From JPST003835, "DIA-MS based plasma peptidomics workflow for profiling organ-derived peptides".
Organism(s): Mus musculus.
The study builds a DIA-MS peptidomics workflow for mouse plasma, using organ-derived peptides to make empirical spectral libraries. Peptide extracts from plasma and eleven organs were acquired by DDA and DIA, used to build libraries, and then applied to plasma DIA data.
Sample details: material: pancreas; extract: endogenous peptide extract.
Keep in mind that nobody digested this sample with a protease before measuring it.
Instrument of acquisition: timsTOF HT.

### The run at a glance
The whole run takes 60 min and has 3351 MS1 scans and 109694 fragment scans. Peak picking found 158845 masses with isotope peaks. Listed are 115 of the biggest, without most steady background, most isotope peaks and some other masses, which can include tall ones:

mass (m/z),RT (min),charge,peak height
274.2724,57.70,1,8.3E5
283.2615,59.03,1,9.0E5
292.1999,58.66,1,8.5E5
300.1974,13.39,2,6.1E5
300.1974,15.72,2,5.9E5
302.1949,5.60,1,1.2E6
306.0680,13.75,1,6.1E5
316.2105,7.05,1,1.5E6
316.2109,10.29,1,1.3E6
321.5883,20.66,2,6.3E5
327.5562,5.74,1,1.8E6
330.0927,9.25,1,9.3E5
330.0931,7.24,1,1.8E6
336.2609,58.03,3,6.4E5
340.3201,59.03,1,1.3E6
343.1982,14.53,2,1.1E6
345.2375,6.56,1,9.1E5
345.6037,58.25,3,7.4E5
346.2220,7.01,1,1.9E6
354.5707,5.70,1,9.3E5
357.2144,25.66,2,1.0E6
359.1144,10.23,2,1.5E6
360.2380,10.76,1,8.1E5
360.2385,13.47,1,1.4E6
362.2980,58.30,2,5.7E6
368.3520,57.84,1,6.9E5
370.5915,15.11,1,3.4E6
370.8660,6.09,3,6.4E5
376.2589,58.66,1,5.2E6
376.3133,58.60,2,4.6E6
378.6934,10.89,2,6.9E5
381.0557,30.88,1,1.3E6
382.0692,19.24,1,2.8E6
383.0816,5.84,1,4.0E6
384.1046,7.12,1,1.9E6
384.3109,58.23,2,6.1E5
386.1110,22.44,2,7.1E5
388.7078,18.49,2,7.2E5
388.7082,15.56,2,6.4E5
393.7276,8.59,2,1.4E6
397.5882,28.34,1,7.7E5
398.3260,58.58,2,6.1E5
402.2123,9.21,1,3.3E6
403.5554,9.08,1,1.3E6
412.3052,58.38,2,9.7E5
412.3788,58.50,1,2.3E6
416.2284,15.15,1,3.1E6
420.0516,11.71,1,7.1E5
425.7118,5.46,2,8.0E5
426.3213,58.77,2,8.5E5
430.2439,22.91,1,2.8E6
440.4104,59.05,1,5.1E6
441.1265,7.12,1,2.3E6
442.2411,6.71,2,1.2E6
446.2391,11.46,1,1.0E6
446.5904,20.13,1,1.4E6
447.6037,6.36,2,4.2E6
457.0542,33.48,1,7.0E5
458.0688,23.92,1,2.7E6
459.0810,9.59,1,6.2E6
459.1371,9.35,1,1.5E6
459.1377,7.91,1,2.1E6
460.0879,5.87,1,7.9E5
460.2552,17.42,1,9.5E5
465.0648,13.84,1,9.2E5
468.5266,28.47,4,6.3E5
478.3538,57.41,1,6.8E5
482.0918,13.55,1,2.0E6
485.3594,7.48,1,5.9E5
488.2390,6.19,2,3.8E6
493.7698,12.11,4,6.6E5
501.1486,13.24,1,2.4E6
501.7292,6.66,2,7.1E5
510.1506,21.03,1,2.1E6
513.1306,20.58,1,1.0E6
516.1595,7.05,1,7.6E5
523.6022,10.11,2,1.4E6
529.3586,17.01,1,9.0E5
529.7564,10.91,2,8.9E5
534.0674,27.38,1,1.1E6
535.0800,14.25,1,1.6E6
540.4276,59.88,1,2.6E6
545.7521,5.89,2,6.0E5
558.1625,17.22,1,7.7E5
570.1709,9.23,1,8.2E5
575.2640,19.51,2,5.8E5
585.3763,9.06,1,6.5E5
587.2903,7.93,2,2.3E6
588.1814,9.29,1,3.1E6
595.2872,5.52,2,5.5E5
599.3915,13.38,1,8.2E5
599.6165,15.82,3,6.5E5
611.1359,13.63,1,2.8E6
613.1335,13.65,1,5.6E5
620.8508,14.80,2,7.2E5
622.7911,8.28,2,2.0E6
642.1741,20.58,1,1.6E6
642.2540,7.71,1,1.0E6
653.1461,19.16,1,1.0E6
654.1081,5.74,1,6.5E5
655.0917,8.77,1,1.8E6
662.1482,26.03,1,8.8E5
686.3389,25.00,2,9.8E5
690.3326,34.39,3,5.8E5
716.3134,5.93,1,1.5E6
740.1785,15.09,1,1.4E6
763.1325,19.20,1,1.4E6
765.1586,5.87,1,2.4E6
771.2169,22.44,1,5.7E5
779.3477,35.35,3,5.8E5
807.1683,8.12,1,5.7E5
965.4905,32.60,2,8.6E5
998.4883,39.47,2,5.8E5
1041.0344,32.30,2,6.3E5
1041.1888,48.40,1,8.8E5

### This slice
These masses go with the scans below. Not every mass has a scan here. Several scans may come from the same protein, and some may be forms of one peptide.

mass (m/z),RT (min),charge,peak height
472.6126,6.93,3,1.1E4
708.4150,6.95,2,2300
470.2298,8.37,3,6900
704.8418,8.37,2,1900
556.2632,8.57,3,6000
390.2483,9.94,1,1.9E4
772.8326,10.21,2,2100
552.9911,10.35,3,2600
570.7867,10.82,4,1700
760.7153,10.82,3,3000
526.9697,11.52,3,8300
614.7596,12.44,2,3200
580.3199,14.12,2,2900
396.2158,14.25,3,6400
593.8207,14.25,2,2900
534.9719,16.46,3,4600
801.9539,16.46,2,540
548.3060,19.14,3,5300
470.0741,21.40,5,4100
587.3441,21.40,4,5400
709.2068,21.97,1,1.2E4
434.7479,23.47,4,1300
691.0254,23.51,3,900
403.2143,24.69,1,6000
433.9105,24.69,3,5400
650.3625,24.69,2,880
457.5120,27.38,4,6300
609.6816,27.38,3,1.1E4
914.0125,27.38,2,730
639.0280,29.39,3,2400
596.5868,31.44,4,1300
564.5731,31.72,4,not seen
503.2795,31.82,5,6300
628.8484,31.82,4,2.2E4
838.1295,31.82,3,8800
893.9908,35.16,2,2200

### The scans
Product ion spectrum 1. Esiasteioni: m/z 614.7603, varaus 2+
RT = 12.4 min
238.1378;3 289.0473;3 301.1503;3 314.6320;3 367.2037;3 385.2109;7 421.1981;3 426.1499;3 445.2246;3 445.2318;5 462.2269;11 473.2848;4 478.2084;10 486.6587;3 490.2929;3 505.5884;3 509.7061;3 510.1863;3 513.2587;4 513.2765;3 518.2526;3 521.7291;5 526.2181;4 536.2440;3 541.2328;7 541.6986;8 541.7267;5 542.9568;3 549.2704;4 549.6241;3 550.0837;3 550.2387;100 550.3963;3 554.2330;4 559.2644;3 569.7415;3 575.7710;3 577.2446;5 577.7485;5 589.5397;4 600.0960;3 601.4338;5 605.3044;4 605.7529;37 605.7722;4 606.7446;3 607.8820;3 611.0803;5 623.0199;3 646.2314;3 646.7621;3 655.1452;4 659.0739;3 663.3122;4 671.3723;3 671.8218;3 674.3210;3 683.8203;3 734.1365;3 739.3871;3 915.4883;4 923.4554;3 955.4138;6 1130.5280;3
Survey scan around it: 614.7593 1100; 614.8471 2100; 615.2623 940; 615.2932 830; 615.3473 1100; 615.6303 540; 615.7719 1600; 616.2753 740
Putative IDs: unassigned

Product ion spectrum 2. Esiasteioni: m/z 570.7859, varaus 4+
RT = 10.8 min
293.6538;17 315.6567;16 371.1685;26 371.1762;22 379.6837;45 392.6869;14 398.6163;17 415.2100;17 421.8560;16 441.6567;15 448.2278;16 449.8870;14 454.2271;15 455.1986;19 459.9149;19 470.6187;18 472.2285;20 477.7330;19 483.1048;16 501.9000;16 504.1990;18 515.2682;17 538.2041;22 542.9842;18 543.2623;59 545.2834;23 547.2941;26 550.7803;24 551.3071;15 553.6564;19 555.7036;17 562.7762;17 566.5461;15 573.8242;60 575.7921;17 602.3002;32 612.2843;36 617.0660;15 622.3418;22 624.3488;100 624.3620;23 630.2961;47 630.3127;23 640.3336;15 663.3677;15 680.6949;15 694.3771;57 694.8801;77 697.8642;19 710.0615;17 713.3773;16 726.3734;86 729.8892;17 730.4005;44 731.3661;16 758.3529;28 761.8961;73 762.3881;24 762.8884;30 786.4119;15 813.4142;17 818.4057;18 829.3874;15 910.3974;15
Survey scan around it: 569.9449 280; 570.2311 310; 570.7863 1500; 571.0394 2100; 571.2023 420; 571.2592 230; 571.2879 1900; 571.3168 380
Putative IDs:
- GSNRGASQAGM(ox)TGYGRPRQIIS (very likely, 90%)
Identified fragments: b7^2+ at 315.6567; b8-NH3^2+ at 371.1685; b8^2+ at 379.6837; b4 at 415.2100; b5-NH3 at 455.1986; b5 at 472.2285; a6 at 515.2682; b6 at 543.2623; y10^2+ at 573.8242; a7 at 602.3002; b7-H2O at 612.2843; y11^2+ at 624.3488; b7 at 630.2961; y13-CH4SO^2+ at 694.3771; y13-CH4SO^2+ iso1 at 694.8801; y12^2+ at 697.8642; y13^2+ at 726.3734; b8 at 758.3529; y14^2+ at 761.8961; b9 at 829.3874

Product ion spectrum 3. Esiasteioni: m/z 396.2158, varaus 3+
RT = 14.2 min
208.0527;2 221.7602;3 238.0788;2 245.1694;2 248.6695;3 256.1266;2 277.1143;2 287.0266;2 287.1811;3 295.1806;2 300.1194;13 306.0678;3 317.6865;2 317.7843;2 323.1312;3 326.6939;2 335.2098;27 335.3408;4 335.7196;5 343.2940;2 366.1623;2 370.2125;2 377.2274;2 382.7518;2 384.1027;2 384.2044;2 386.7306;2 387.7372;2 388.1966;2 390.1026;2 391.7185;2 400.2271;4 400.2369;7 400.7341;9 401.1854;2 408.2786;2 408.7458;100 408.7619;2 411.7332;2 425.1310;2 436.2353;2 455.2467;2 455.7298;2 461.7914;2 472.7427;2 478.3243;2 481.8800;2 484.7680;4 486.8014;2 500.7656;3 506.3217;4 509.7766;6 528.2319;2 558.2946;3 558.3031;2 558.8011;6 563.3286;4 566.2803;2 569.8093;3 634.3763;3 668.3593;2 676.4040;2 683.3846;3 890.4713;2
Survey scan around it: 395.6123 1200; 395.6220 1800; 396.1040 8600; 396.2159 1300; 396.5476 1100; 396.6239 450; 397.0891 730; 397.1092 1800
Putative IDs:
- APSDPRLRQF (near certain, 99%)
Identified fragments: b3 at 256.1266; y2-NH3 at 277.1143; internal PSD at 300.1194; y6-NH3^2+ at 400.2369; y6^2+ at 408.7458; y8-H2O^2+ at 500.7656; y8^2+ at 509.7766; y9^2+ at 558.3031; y4 at 563.3286

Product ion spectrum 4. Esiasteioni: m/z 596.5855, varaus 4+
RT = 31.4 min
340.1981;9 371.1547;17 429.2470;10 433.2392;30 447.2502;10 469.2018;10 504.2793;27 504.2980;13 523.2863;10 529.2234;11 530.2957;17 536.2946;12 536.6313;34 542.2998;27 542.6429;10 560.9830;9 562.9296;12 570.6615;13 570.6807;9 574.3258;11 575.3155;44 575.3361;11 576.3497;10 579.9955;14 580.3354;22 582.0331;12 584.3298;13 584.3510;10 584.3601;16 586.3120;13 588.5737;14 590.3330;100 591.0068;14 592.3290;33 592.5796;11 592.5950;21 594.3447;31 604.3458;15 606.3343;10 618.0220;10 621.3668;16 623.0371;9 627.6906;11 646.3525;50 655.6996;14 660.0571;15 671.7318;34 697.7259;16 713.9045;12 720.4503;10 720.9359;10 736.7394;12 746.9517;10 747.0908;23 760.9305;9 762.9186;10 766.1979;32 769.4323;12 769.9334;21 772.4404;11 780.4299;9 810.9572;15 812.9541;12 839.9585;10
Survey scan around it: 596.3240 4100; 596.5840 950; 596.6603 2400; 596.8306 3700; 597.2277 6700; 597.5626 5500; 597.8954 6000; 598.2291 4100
Putative IDs:
- APSDPRLRQFLQKSLAAATGKQ (very likely, 90%)
Identified fragments: b4 at 371.1547; y4 at 433.2392; b8^2+ at 447.2502; y5 at 504.2793; b14^3+ at 542.2998; y6 at 575.3155; b15^3+ at 579.9955; b15^3+ iso1 at 580.3354; precursor-NH3^4+ at 592.3290; precursor-NH3^4+ iso1 at 592.5796; y7 at 646.3525; y18^3+ at 671.7318; b13-NH3^2+ at 760.9305; b13^2+ at 769.4323; b13^2+ iso1 at 769.9334; b14^2+ at 812.9541

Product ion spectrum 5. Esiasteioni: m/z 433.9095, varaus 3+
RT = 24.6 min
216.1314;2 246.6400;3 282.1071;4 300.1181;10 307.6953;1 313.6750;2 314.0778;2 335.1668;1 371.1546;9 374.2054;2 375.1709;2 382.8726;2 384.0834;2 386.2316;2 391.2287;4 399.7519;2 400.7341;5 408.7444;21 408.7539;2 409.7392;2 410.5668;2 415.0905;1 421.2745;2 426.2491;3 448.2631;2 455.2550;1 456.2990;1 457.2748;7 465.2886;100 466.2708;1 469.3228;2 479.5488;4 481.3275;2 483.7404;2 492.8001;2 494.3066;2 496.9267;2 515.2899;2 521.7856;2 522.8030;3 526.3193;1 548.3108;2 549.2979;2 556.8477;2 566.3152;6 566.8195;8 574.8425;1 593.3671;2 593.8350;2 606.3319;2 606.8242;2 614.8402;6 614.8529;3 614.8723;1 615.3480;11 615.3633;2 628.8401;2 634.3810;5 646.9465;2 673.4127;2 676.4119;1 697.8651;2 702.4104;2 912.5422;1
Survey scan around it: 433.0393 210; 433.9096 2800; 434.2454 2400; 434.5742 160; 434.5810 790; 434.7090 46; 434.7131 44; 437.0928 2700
Relative to scan 3, the neutral mass is about 113.08 Da heavier. Shifted by that mass, divided by the ion's charge: that scan's y4 to 676.4119 (y5 here), y6^2+ to 465.2886 (y7^2+ here), y8^2+ to 566.3152 (y9^2+ here), y9^2+ to 614.8402 (y10^2+ here).
Putative IDs:
- APSDPRLRQFL (very likely, 95%)
Identified fragments: internal PSD-H2O at 282.1071; internal PSD at 300.1181; b4 at 371.1546; y7^2+ at 465.2886; y8^2+ at 522.8030; y9^2+ at 566.3152; y9^2+ iso1 at 566.8195; y10-NH3^2+ at 606.3319; y10^2+ at 614.8402; y5 at 676.4119; y7-NH3 at 912.5422

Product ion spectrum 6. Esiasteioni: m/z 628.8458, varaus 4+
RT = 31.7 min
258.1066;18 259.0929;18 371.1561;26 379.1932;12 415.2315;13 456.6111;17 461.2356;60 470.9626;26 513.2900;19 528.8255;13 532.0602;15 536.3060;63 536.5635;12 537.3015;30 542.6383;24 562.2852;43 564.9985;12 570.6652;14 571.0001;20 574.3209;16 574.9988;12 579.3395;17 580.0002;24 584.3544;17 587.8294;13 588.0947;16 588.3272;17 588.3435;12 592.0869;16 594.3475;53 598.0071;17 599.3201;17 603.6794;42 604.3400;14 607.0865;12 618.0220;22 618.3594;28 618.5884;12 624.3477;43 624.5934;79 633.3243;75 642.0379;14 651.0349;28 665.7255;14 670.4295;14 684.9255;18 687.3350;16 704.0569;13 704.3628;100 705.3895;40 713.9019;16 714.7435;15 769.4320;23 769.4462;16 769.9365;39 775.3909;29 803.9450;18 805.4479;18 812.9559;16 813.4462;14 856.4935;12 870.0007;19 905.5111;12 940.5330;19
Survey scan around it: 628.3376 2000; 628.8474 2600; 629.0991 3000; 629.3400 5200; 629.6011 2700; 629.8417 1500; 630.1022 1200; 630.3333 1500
Against scan 4, this peptide measures about 129.04 Da heavier. The peaks in common include scan 4's b4, b13^2+, b14^2+ and b15^3+. Shifted by that mass, divided by the ion's charge: that scan's y4 to 562.2852 (y5 here), y5 to 633.3243 (y6 here), y6 to 704.3628 (y7 here), y7 to 775.3909 (y8 here), y18^3+ to 714.7435 (y19^3+ here).
Putative IDs:
- APSDPRLRQFLQKSLAAATGKQE (very likely, 90%)
Identified fragments: y2-H2O at 258.1066; y2-NH3 at 259.0929; b4 at 371.1561; y8-H2O^2+ at 379.1932; internal TGKQ at 415.2315; y4 at 461.2356; b13^3+ at 513.2900; y5 at 562.2852; b15^3+ at 580.0002; b16^3+ at 603.6794; precursor-H2O^4+ at 624.3477; precursor-NH3^4+ at 624.5934; y6 at 633.3243; b18^3+ at 651.0349; y7-NH3 at 687.3350; y7 at 704.3628; b12^2+ at 705.3895; y19^3+ at 714.7435; b13^2+ at 769.4320; b13^2+ iso1 at 769.9365; y8 at 775.3909; b14-H2O^2+ at 803.9450; b14^2+ at 812.9559; b17^2+ at 940.5330

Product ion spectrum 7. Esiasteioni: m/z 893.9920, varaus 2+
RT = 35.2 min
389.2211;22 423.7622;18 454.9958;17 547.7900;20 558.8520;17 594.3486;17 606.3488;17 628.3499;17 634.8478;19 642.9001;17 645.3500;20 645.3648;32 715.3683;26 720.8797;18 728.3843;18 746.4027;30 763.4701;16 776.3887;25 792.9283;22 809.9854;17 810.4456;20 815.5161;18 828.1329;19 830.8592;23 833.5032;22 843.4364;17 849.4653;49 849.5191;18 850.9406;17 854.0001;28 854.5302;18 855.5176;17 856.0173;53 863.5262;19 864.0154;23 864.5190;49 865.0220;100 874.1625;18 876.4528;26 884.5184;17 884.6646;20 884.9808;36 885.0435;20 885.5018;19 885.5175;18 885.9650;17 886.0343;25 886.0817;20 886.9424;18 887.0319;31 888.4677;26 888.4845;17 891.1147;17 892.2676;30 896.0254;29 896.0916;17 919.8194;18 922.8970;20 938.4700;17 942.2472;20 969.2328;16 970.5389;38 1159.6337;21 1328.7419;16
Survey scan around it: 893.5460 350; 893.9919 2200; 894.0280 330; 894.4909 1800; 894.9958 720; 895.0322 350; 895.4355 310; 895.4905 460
Putative IDs:
- (pyro)-QFLQKSLAAATGKQELA (near certain, 99%)
Identified fragments: internal FLQ at 389.2211; b5 at 628.3499; y6 at 645.3500; b6 at 715.3683; y7-H2O at 728.3843; y7 at 746.4027; b15^2+ at 792.9283; b7-H2O at 810.4456; b16^2+ at 849.4653; precursor-H2O^2+ at 884.9808; y9 at 888.4845; b9 at 970.5389; y12 at 1159.6337

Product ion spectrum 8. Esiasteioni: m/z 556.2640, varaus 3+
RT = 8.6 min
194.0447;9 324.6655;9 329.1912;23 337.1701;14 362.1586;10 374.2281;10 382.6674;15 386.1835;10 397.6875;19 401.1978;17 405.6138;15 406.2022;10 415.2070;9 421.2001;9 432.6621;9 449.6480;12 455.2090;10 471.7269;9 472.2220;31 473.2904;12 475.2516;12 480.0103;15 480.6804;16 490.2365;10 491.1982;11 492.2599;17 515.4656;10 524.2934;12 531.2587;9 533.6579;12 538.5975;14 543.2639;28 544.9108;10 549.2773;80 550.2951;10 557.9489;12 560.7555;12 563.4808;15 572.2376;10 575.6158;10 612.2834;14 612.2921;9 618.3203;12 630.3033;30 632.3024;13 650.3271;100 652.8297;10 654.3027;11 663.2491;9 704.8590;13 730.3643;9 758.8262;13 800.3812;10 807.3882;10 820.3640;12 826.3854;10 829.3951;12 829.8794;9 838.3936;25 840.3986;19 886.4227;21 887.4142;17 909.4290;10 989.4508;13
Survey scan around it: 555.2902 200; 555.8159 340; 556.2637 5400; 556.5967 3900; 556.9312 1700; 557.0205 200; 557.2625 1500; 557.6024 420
Against scan 2, the neutral mass is about 613.34 Da lighter. Recurring here: that scan's b4, b5, b6, b7 and b9.
Putative IDs:
- GSNRGASQAGMTGYGRP (near certain, 99%)
Identified fragments: y3 at 329.1912; y7-NH3^2+ at 382.6674; b4 at 415.2070; y9^2+ at 455.2090; b5 at 472.2220; y4 at 492.2599; b6 at 543.2639; y5 at 549.2773; b7-H2O at 612.2834; b7 at 630.3033; y6 at 650.3271; y8-H2O at 820.3640; b9 at 829.3951; y8 at 838.3936; b10 at 886.4227; y9 at 909.4290

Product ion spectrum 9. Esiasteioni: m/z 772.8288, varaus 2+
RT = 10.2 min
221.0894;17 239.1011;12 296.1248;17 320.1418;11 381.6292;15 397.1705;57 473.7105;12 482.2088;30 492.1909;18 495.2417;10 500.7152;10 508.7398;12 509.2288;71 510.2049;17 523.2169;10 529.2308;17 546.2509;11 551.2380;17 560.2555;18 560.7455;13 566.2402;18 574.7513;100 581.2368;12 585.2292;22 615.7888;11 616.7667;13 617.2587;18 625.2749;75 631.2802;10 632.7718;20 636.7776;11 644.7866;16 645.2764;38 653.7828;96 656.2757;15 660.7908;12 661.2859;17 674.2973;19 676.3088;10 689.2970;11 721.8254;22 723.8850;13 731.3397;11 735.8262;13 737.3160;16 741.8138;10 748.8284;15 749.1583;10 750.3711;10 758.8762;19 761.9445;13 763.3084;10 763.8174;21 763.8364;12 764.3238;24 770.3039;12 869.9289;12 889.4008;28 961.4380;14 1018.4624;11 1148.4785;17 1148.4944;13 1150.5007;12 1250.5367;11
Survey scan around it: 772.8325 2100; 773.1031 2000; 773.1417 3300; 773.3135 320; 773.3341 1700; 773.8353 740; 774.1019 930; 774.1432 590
Putative IDs:
- MGSNRGASQAGMTGYG (very likely, 90%)
Identified fragments: y2 at 239.1011; y3 at 296.1248; y4 at 397.1705; b11-NH3^2+ at 500.7152; b11^2+ at 509.2288; y5-H2O at 510.2049; b5 at 546.2509; b12-NH3^2+ at 566.2402; b12^2+ at 574.7513; y6 at 585.2292; b13-NH3^2+ at 616.7667; b13^2+ at 625.2749; b14-H2O^2+ at 644.7866; b14-NH3^2+ at 645.2764; b14^2+ at 653.7828; y7 at 656.2757; b7 at 674.2973; precursor-H2O^2+ at 763.8364; precursor-NH3^2+ at 764.3238; b9 at 889.4008; b12 at 1148.4944

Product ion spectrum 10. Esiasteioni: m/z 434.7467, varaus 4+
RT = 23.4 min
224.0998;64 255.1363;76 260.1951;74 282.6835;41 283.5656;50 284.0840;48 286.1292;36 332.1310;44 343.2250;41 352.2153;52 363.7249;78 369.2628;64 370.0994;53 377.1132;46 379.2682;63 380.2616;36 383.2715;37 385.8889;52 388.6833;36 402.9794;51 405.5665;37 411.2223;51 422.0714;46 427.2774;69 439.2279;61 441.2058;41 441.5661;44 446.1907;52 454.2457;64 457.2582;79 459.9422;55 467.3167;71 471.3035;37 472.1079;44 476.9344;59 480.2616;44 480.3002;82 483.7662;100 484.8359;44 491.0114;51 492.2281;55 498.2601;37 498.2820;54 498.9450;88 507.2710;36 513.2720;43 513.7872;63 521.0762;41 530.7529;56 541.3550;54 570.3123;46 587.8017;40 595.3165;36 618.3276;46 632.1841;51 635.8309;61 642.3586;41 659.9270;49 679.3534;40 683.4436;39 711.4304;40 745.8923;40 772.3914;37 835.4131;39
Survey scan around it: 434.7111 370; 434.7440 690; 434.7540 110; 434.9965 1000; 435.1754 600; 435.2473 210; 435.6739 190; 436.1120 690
Putative IDs: unassigned

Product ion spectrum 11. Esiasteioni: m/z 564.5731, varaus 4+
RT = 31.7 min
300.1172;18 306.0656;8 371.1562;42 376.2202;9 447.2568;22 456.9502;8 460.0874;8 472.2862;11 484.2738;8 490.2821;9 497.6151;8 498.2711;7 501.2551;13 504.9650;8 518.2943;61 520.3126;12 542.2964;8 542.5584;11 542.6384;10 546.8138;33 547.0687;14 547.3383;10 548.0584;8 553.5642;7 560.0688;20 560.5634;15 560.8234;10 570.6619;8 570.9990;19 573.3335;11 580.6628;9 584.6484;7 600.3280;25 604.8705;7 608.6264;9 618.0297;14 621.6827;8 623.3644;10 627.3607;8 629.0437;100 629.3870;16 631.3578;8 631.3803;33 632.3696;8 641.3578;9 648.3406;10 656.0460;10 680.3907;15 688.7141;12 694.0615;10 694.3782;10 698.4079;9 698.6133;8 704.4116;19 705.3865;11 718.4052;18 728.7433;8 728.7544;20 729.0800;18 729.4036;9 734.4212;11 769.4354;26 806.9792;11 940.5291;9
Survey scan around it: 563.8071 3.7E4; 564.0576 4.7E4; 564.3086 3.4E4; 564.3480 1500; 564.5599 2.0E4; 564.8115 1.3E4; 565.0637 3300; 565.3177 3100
Against scan 4, this peptide measures about 128.05 Da lighter. The peaks in common include scan 4's b4 and b13^2+. Shifted by that mass, divided by the ion's charge: that scan's y5 to 376.2202 (y4 here), y6 to 447.2568 (y5 here), y7 to 518.2943 (y6 here), y18^3+ to 629.0437 (y17^3+ here).
Putative IDs:
- APSDPRLRQFLQKSLAAATGK (very likely, 90%)
Identified fragments: internal PSD at 300.1172; b4 at 371.1562; y4 at 376.2202; y5 at 447.2568; y6 at 518.2943; y20^4+ at 546.8138; y20^4+ iso1 at 547.0687; precursor-H2O^4+ at 560.0688; b17^3+ at 627.3607; y17^3+ at 629.0437; y7 at 631.3803; b11^2+ at 641.3578; b12^2+ at 705.3865; y8 at 718.4052; y20^3+ at 728.7433; y20^3+ iso1 at 729.0800; b13^2+ at 769.4354; b17^2+ at 940.5291

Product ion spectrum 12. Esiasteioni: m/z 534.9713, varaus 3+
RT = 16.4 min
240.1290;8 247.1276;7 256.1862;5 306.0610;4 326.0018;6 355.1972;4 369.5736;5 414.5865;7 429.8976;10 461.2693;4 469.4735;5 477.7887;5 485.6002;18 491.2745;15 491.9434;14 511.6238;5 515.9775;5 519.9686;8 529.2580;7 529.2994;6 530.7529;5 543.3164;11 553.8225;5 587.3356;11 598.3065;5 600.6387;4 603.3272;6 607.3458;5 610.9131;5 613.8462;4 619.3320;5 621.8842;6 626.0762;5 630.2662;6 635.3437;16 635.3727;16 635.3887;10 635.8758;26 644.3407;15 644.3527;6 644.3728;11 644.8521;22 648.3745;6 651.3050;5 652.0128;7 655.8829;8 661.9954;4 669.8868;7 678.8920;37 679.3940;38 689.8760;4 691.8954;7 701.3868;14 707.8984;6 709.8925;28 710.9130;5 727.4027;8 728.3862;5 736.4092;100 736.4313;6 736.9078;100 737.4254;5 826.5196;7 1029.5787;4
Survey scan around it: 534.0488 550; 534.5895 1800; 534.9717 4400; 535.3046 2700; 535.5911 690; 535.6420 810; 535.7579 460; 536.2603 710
Putative IDs:
- ALMQKARKTAGLSDL (very likely, 90%)
Identified fragments: y2 at 247.1276; precursor-NH3^3+ at 529.2994; b12^2+ at 635.3727; y12^2+ at 644.3728; b13-H2O^2+ at 669.8868; b13^2+ at 678.8920; b13^2+ iso1 at 679.3940; y13-NH3^2+ at 701.3868; y13^2+ at 709.8925; b14-H2O^2+ at 727.4027; b14^2+ at 736.4092; b14^2+ iso1 at 736.9078

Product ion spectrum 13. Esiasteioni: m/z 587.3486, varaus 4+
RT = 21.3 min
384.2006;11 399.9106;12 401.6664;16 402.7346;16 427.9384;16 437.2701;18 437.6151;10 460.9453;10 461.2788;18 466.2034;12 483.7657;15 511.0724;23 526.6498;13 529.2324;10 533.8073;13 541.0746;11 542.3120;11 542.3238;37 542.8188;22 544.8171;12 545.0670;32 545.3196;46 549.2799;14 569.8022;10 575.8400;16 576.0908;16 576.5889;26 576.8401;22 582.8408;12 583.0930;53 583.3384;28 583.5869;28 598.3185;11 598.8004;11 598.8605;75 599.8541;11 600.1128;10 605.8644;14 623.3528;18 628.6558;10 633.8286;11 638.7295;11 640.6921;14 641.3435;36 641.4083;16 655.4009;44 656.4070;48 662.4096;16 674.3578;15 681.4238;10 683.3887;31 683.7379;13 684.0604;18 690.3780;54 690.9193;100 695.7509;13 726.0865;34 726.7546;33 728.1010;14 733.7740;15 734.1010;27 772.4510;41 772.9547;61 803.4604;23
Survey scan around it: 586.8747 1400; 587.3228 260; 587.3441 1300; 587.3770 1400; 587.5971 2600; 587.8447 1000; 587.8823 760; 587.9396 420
Putative IDs:
- GIKKKGERADLIAYLKKATNE (very likely, 90%)
Identified fragments: b12^3+ at 437.2701; b13^3+ at 460.9453; internal LIAY at 461.2788; y8^2+ at 483.7657; b10-NH3^2+ at 533.8073; b10^2+ at 542.3120; y19^4+ at 544.8171; precursor-H2O^4+ at 582.8408; b11^2+ at 598.8605; y17^3+ at 640.6921; b12^2+ at 655.4009; y18^3+ at 683.3887; y6 at 690.3780; b13^2+ at 690.9193; b19^3+ at 695.7509; y19^3+ at 726.0865; b20^3+ at 733.7740; b14^2+ at 772.4510; b14^2+ iso1 at 772.9547; y7 at 803.4604

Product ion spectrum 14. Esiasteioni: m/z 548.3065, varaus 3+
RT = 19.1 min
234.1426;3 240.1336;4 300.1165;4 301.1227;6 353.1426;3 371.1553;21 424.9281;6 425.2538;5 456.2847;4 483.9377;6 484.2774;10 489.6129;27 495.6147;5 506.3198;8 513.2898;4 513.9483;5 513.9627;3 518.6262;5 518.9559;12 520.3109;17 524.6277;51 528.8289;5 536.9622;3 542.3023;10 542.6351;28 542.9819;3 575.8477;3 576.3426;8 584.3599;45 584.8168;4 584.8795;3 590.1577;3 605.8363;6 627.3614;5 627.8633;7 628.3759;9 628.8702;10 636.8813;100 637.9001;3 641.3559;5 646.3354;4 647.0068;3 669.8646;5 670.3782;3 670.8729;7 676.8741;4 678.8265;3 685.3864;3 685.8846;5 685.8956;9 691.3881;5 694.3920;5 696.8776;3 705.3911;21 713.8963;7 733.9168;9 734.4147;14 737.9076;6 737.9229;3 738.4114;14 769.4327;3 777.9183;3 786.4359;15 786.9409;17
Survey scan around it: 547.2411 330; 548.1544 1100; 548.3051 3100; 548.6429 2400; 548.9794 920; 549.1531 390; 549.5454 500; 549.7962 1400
Against scan 5, the neutral mass is about 343.19 Da heavier. The peaks in common include that scan's b4. Moved by the same mass, divided by the ion's charge: scan 5's y7^2+ to 636.8813 (y10^2+ here), y8^2+ to 694.3920 (y11^2+ here), y9^2+ to 737.9076 (y12^2+ here), y10^2+ to 786.4359 (y13^2+ here).
Putative IDs:
- APSDPRLRQFLQKS (near certain, 99%)
Identified fragments: y2 at 234.1426; internal PSD at 300.1165; b4-H2O at 353.1426; b4 at 371.1553; y13^3+ at 524.6277; precursor-H2O^3+ at 542.3023; precursor-NH3^3+ at 542.6351; b10^2+ at 584.8168; y10^2+ at 636.8813; b11^2+ at 641.3559; y11-H2O^2+ at 685.3864; y11-NH3^2+ at 685.8846; y11^2+ at 694.3920; b12-NH3^2+ at 696.8776; b12^2+ at 705.3911; y12^2+ at 737.9076; b13^2+ at 769.4327; y13-NH3^2+ at 777.9183; y13^2+ at 786.4359; y13^2+ iso1 at 786.9409

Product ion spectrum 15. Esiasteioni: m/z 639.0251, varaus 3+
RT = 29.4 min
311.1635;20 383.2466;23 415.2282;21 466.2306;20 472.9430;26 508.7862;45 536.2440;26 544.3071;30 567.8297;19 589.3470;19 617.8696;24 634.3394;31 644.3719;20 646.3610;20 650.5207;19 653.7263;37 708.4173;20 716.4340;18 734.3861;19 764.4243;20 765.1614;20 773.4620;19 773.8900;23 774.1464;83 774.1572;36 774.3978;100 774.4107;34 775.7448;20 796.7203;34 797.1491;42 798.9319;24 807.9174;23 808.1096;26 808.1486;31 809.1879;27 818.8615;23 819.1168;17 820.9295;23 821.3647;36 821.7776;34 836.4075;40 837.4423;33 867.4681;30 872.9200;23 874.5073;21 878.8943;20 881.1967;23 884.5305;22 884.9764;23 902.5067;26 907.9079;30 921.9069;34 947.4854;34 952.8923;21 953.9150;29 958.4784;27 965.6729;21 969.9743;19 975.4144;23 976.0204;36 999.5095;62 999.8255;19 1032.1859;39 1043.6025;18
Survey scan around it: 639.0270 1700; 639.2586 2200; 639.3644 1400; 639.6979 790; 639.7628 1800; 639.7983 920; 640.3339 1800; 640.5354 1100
Putative IDs:
- (pyro)-QFLQKSLAAATGKQELAK (very likely, 90%)
Identified fragments: y10^2+ at 508.7862; y11^2+ at 544.3071; y13^2+ at 644.3719; y14^2+ at 708.4173; y6 at 716.4340; y7 at 773.4620; y8 at 874.5073; b17^2+ at 884.9764; y17^2+ at 902.5067

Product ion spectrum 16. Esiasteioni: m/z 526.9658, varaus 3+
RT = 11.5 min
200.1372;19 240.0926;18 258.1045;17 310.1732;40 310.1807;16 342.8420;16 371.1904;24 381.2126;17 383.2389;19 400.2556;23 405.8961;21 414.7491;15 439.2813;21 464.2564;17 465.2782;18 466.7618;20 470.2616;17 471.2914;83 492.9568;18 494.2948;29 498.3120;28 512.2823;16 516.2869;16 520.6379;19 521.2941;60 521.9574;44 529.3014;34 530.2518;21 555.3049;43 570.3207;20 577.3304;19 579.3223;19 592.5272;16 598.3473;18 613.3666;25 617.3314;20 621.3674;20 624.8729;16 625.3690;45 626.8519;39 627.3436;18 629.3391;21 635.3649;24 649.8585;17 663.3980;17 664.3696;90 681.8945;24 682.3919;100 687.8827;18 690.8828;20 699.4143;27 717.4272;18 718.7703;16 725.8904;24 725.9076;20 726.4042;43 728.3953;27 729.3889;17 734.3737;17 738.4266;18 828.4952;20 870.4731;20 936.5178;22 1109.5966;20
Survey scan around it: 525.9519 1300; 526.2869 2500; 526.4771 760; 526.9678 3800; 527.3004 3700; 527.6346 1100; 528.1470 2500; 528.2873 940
Putative IDs:
- KSLAAATGKQELAKY (near certain, 99%)
Identified fragments: y2 at 310.1732; internal QEL at 371.1904; y3 at 381.2126; b4 at 400.2556; b9^2+ at 414.7491; b10-NH3^2+ at 470.2616; b5 at 471.2914; y4 at 494.2948; precursor-NH3^3+ at 521.2941; y12-NH3^2+ at 617.3314; b7-H2O at 625.3690; b13-NH3^2+ at 626.8519; b13^2+ at 635.3649; y13^2+ at 682.3919; b14-NH3^2+ at 690.8828; b14^2+ at 699.4143; y14^2+ at 725.8904; y6-NH3 at 734.3737; b9 at 828.4952; y8 at 936.5178

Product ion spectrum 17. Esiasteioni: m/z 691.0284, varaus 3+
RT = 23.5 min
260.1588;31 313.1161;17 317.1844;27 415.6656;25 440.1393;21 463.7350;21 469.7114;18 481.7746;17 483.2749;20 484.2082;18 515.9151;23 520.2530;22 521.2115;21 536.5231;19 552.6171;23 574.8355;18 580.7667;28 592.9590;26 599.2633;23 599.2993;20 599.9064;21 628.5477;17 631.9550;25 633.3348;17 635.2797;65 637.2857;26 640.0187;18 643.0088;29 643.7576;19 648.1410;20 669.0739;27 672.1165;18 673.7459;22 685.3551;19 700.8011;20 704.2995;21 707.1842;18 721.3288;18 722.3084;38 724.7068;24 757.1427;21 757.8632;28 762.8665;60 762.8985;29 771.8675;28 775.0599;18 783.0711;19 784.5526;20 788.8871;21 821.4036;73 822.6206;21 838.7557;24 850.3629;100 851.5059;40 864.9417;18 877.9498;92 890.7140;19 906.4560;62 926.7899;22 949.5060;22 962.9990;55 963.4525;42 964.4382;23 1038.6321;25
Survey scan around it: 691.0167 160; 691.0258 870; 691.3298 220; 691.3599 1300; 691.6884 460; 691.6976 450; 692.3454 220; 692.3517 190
Putative IDs:
- RDFTDSQLQEGKHVIGLQ (near certain, 99%)
Identified fragments: y2 at 260.1588; y3 at 317.1844; y9-H2O^2+ at 481.7746; b4 at 520.2530; b5 at 635.2797; precursor-NH3^3+ at 685.3551; b6-H2O at 704.2995; b6 at 722.3084; b13-H2O^2+ at 762.8665; b13^2+ at 771.8675; b14^2+ at 821.4036; b7 at 850.3629; y8 at 851.5059; b15^2+ at 877.9498; b16^2+ at 906.4560; b17^2+ at 962.9990; b8 at 963.4525

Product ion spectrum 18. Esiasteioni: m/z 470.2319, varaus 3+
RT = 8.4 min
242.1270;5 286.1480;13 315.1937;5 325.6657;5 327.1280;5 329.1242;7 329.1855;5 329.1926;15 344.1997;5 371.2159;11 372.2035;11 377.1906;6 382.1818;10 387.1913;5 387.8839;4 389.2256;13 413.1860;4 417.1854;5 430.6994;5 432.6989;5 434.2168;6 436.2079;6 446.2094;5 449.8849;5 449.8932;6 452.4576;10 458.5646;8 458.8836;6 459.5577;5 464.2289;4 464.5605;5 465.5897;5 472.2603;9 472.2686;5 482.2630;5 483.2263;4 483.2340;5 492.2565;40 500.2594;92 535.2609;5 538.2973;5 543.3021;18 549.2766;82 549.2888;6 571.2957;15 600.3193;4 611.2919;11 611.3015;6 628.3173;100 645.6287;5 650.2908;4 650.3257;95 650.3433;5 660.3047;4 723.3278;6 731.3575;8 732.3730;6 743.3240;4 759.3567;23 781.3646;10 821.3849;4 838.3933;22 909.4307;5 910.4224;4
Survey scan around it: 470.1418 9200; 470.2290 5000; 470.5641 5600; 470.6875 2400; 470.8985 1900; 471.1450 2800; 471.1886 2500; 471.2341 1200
Against scan 8, the neutral mass is about 258.10 Da lighter. Shared peaks include that scan's y3, y4, y5, y6, y8 and y9. Shifted by that mass: scan 8's b7 to 372.2035 (b4 here), b9 to 571.2957 (b6 here), b10 to 628.3173 (b7 here).
Putative IDs:
- RGASQAGMTGYGRP (near certain, 99%)
Identified fragments: b6^2+ at 286.1480; y6^2+ at 325.6657; y3 at 329.1926; b4 at 372.2035; internal YGR at 377.1906; y7-H2O^2+ at 382.1818; b9^2+ at 430.6994; internal GYGR at 434.2168; y9-H2O^2+ at 446.2094; precursor-H2O^3+ at 464.2289; precursor-NH3^3+ at 464.5605; a5 at 472.2603; b5-NH3 at 483.2340; y4 at 492.2565; b5 at 500.2594; a6 at 543.3021; y5 at 549.2766; b6 at 571.2957; a7 at 600.3193; b7-NH3 at 611.2919; b7 at 628.3173; y6 at 650.3257; a8 at 731.3575; b8 at 759.3567; y7 at 781.3646; y8 at 838.3933; y9 at 909.4307

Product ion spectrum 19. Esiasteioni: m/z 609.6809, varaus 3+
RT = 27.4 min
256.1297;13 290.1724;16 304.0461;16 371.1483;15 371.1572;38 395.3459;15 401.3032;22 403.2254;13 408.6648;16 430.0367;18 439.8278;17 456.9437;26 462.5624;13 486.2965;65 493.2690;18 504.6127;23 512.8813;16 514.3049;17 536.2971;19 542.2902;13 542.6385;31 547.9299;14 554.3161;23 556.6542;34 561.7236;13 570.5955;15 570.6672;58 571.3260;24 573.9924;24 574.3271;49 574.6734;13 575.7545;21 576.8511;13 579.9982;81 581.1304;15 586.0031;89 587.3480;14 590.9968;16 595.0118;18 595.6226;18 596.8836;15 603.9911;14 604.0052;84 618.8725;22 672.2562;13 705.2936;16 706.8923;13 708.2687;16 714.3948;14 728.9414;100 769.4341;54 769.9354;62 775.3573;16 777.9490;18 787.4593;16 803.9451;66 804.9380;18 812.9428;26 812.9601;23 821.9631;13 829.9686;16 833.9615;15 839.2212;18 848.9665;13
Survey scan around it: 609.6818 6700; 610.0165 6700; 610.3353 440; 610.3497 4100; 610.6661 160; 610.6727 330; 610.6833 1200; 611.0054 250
Relative to scan 14, this peptide measures about 184.12 Da heavier. Shared peaks include that scan's b4 and b13^2+. Shifted by that mass, divided by the ion's charge: scan 14's y10^2+ to 728.9414 (y12^2+ here), y12^2+ to 829.9686 (y14^2+ here), y13^3+ to 586.0031 (y15^3+ here).
Putative IDs:
- APSDPRLRQFLQKSLA (very likely, 90%)
Identified fragments: b3 at 256.1297; y3 at 290.1724; b4 at 371.1572; y15^3+ at 586.0031; precursor-NH3^3+ at 604.0052; y12^2+ at 728.9414; b13^2+ at 769.4341; b13^2+ iso1 at 769.9354; y13-NH3^2+ at 777.9490; b14-H2O^2+ at 803.9451; b14^2+ at 812.9428; y14^2+ at 829.9686

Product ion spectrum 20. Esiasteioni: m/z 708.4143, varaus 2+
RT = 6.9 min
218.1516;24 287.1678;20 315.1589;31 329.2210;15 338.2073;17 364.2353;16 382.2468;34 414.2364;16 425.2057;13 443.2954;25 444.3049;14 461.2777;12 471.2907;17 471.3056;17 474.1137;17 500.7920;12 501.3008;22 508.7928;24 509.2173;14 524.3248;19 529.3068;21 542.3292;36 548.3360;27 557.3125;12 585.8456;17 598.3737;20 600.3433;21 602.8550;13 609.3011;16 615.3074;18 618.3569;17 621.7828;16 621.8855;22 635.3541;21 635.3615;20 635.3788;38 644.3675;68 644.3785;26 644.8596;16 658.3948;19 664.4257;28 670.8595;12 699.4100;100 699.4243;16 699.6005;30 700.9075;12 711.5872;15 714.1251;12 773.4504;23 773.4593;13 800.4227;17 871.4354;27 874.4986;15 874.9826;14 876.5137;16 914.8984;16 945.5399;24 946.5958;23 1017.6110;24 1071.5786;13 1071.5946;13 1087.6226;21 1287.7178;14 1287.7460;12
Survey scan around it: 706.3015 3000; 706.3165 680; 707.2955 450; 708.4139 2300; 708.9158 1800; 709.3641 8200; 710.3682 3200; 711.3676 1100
Compared with scan 16, the neutral mass is about 163.06 Da lighter. The peaks in common include scan 16's b5 and b13^2+. Moved by the same mass, divided by the ion's charge: that scan's y3 to 218.1516 (y2 here), y8 to 773.4504 (y7 here), y14^2+ to 644.3675 (y13^2+ here).
Putative IDs:
- KSLAAATGKQELAK (near certain, 99%)
Identified fragments: y2 at 218.1516; b3 at 329.2210; b4-H2O at 382.2468; a5 at 443.2954; b5 at 471.2907; y10^2+ at 508.7928; b6-H2O at 524.3248; b6 at 542.3292; b13^2+ at 635.3615; y13^2+ at 644.3675; precursor-H2O^2+ at 699.4100; y7 at 773.4504; y8 at 874.4986; y9 at 945.5399; y11 at 1087.6226; y13 at 1287.7178

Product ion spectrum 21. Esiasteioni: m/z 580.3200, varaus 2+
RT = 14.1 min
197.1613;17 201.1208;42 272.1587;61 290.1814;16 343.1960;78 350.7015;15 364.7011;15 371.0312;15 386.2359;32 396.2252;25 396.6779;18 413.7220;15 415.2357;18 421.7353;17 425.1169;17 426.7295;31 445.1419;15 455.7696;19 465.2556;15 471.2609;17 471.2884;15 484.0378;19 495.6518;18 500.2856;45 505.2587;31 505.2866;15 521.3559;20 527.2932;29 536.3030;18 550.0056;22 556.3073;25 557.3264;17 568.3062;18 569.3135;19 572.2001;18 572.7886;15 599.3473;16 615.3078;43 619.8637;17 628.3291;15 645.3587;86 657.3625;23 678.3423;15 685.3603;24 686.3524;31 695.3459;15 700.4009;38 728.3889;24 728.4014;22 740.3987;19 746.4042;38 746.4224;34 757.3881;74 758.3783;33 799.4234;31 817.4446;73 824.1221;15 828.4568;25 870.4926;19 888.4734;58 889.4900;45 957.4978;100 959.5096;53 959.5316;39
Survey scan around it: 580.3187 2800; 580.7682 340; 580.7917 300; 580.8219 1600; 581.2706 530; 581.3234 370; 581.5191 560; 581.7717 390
Against scan 7, this peptide measures about 627.34 Da lighter. The peaks in common include that scan's y6, y7 and y9. Shifted by that mass: scan 7's b9 to 343.1960 (b4 here).
Putative IDs:
- SLAAATGKQELA (near certain, 99%)
Identified fragments: b2 at 201.1208; b3 at 272.1587; b4 at 343.1960; b8^2+ at 350.7015; y7-H2O^2+ at 364.7011; b5-H2O at 396.2252; y10-H2O^2+ at 471.2609; y6-NH3 at 628.3291; y6 at 645.3587; b8 at 700.4009; y7-H2O at 728.3889; y7 at 746.4042; y8-H2O at 799.4234; y8 at 817.4446; b9 at 828.4568; y9 at 888.4734; b10 at 957.4978; y10 at 959.5096

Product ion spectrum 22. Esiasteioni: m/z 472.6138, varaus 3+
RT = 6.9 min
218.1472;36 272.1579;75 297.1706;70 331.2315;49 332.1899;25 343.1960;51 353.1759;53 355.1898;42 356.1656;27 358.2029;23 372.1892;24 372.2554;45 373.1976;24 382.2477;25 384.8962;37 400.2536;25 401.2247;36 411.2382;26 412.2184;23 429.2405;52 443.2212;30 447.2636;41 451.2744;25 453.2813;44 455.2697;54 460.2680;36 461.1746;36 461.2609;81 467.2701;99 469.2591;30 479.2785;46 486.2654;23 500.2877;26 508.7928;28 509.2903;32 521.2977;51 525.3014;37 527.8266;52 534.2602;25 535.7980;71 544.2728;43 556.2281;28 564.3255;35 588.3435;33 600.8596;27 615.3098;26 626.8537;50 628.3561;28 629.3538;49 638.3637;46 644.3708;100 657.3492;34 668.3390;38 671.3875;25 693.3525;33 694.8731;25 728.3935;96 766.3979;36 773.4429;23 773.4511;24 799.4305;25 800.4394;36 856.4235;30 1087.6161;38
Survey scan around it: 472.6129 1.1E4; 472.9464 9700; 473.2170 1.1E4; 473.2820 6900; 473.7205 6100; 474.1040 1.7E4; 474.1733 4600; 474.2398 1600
Same neutral mass as scan 20, in a different charge state and at about the same time. Shared peaks include scan 20's y2, y7, y10^2+, y11 and y13^2+.
Putative IDs:
- KSLAAATGKQELAK (near certain, 99%)
Identified fragments: y2 at 218.1472; y3 at 331.2315; internal SLAA at 343.1960; b4-H2O at 382.2477; b4 at 400.2536; y8-NH3^2+ at 429.2405; b5-H2O at 453.2813; y4 at 460.2680; y10^2+ at 508.7928; y10^2+ iso1 at 509.2903; b6-NH3 at 525.3014; y11-NH3^2+ at 535.7980; y5 at 588.3435; y12^2+ at 600.8596; b13-NH3^2+ at 626.8537; y13^2+ at 644.3708; y7 at 773.4511; y11 at 1087.6161

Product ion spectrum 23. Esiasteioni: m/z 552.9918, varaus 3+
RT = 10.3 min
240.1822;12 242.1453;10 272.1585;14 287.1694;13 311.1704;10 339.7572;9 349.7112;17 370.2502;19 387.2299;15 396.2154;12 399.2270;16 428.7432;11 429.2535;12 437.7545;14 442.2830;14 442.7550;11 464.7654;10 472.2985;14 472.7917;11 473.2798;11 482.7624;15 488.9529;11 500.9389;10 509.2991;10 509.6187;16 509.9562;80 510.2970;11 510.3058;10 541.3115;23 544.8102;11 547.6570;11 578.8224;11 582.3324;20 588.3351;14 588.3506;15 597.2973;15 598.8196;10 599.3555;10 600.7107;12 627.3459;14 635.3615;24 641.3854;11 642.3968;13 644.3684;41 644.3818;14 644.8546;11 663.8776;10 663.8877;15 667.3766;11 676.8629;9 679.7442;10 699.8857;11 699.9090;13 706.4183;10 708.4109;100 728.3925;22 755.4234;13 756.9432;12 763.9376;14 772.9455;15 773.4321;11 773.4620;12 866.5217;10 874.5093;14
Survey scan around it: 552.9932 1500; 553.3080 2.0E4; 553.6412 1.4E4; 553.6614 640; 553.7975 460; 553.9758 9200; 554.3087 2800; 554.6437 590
Relative to scan 22, this peptide measures about 241.13 Da heavier. The peaks in common include that scan's y5, y7 and y13^2+. Shifted by that mass: that scan's b4 to 641.3854 (b6 here).
Putative IDs:
- LQKSLAAATGKQELAK (near certain, 99%)
Identified fragments: b2 at 242.1453; internal TGK at 287.1694; y6-H2O^2+ at 349.7112; b3 at 370.2502; y7^2+ at 387.2299; y8-H2O^2+ at 428.7432; y8^2+ at 437.7545; b9^2+ at 442.7550; y9-NH3^2+ at 464.7654; y9^2+ at 473.2798; y5 at 588.3351; b12^2+ at 599.3555; y13-H2O^2+ at 635.3615; b6 at 641.3854; y13^2+ at 644.3684; b13^2+ at 663.8776; y14-NH3^2+ at 699.9090; y14^2+ at 708.4109; y15-NH3^2+ at 763.9376; y7 at 773.4620; b9-H2O at 866.5217; y8 at 874.5093

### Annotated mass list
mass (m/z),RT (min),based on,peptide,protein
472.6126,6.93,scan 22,KSLAAATGKQELAK,Sst
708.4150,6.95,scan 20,KSLAAATGKQELAK,Sst
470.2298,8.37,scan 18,RGASQAGMTGYGRP,Tagln
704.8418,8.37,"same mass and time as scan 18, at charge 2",RGASQAGMTGYGRP,Tagln
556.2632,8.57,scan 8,GSNRGASQAGMTGYGRP,Tagln
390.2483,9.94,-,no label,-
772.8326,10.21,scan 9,MGSNRGASQAGMTGYG,Tagln
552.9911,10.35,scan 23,LQKSLAAATGKQELAK,Sst
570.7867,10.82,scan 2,GSNRGASQAGM(ox)TGYGRPRQIIS,Tagln
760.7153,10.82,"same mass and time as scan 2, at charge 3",GSNRGASQAGM(ox)TGYGRPRQIIS,Tagln
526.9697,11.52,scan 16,KSLAAATGKQELAKY,Sst
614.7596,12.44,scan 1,no label,-
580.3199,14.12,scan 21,SLAAATGKQELA,Sst
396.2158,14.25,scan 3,APSDPRLRQF,Sst
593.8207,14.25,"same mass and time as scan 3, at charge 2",APSDPRLRQF,Sst
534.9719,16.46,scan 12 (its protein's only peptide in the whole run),ALMQKARKTAGLSDL,Tsg101 (rests on one peptide)
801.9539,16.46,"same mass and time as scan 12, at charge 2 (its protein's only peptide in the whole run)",ALMQKARKTAGLSDL,Tsg101 (rests on one peptide)
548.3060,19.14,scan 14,APSDPRLRQFLQKS,Sst
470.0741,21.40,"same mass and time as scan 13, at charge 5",GIKKKGERADLIAYLKKATNE,Cycs
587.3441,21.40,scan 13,GIKKKGERADLIAYLKKATNE,Cycs
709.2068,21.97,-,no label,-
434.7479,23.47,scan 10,no label,-
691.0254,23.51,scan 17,RDFTDSQLQEGKHVIGLQ,Tagln
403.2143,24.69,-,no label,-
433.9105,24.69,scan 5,APSDPRLRQFL,Sst
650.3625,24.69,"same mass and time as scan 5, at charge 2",APSDPRLRQFL,Sst
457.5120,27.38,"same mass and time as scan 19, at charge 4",APSDPRLRQFLQKSLA,Sst
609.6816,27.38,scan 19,APSDPRLRQFLQKSLA,Sst
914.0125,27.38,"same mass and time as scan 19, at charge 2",APSDPRLRQFLQKSLA,Sst
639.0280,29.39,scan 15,(pyro)-QFLQKSLAAATGKQELAK,Sst
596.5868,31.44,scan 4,APSDPRLRQFLQKSLAAATGKQ,Sst
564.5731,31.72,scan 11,APSDPRLRQFLQKSLAAATGK,Sst
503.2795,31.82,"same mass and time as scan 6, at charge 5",APSDPRLRQFLQKSLAAATGKQE,Sst
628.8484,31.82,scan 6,APSDPRLRQFLQKSLAAATGKQE,Sst
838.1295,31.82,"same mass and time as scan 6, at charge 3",APSDPRLRQFLQKSLAAATGKQE,Sst
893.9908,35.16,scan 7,(pyro)-QFLQKSLAAATGKQELA,Sst

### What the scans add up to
- Scans 2, 8, 9, 17 and 18: 5 peptides of Transgelin (Tagln, P37804). These scans cover residues 161-201 of its 201 residues.
- Scans 3, 4, 5, 6, 7, 11, 14, 15, 16, 19, 20, 21, 22 and 23: 13 peptides of Somatostatin (Sst, P60041). These scans cover residues 25-51 of its 116 residues.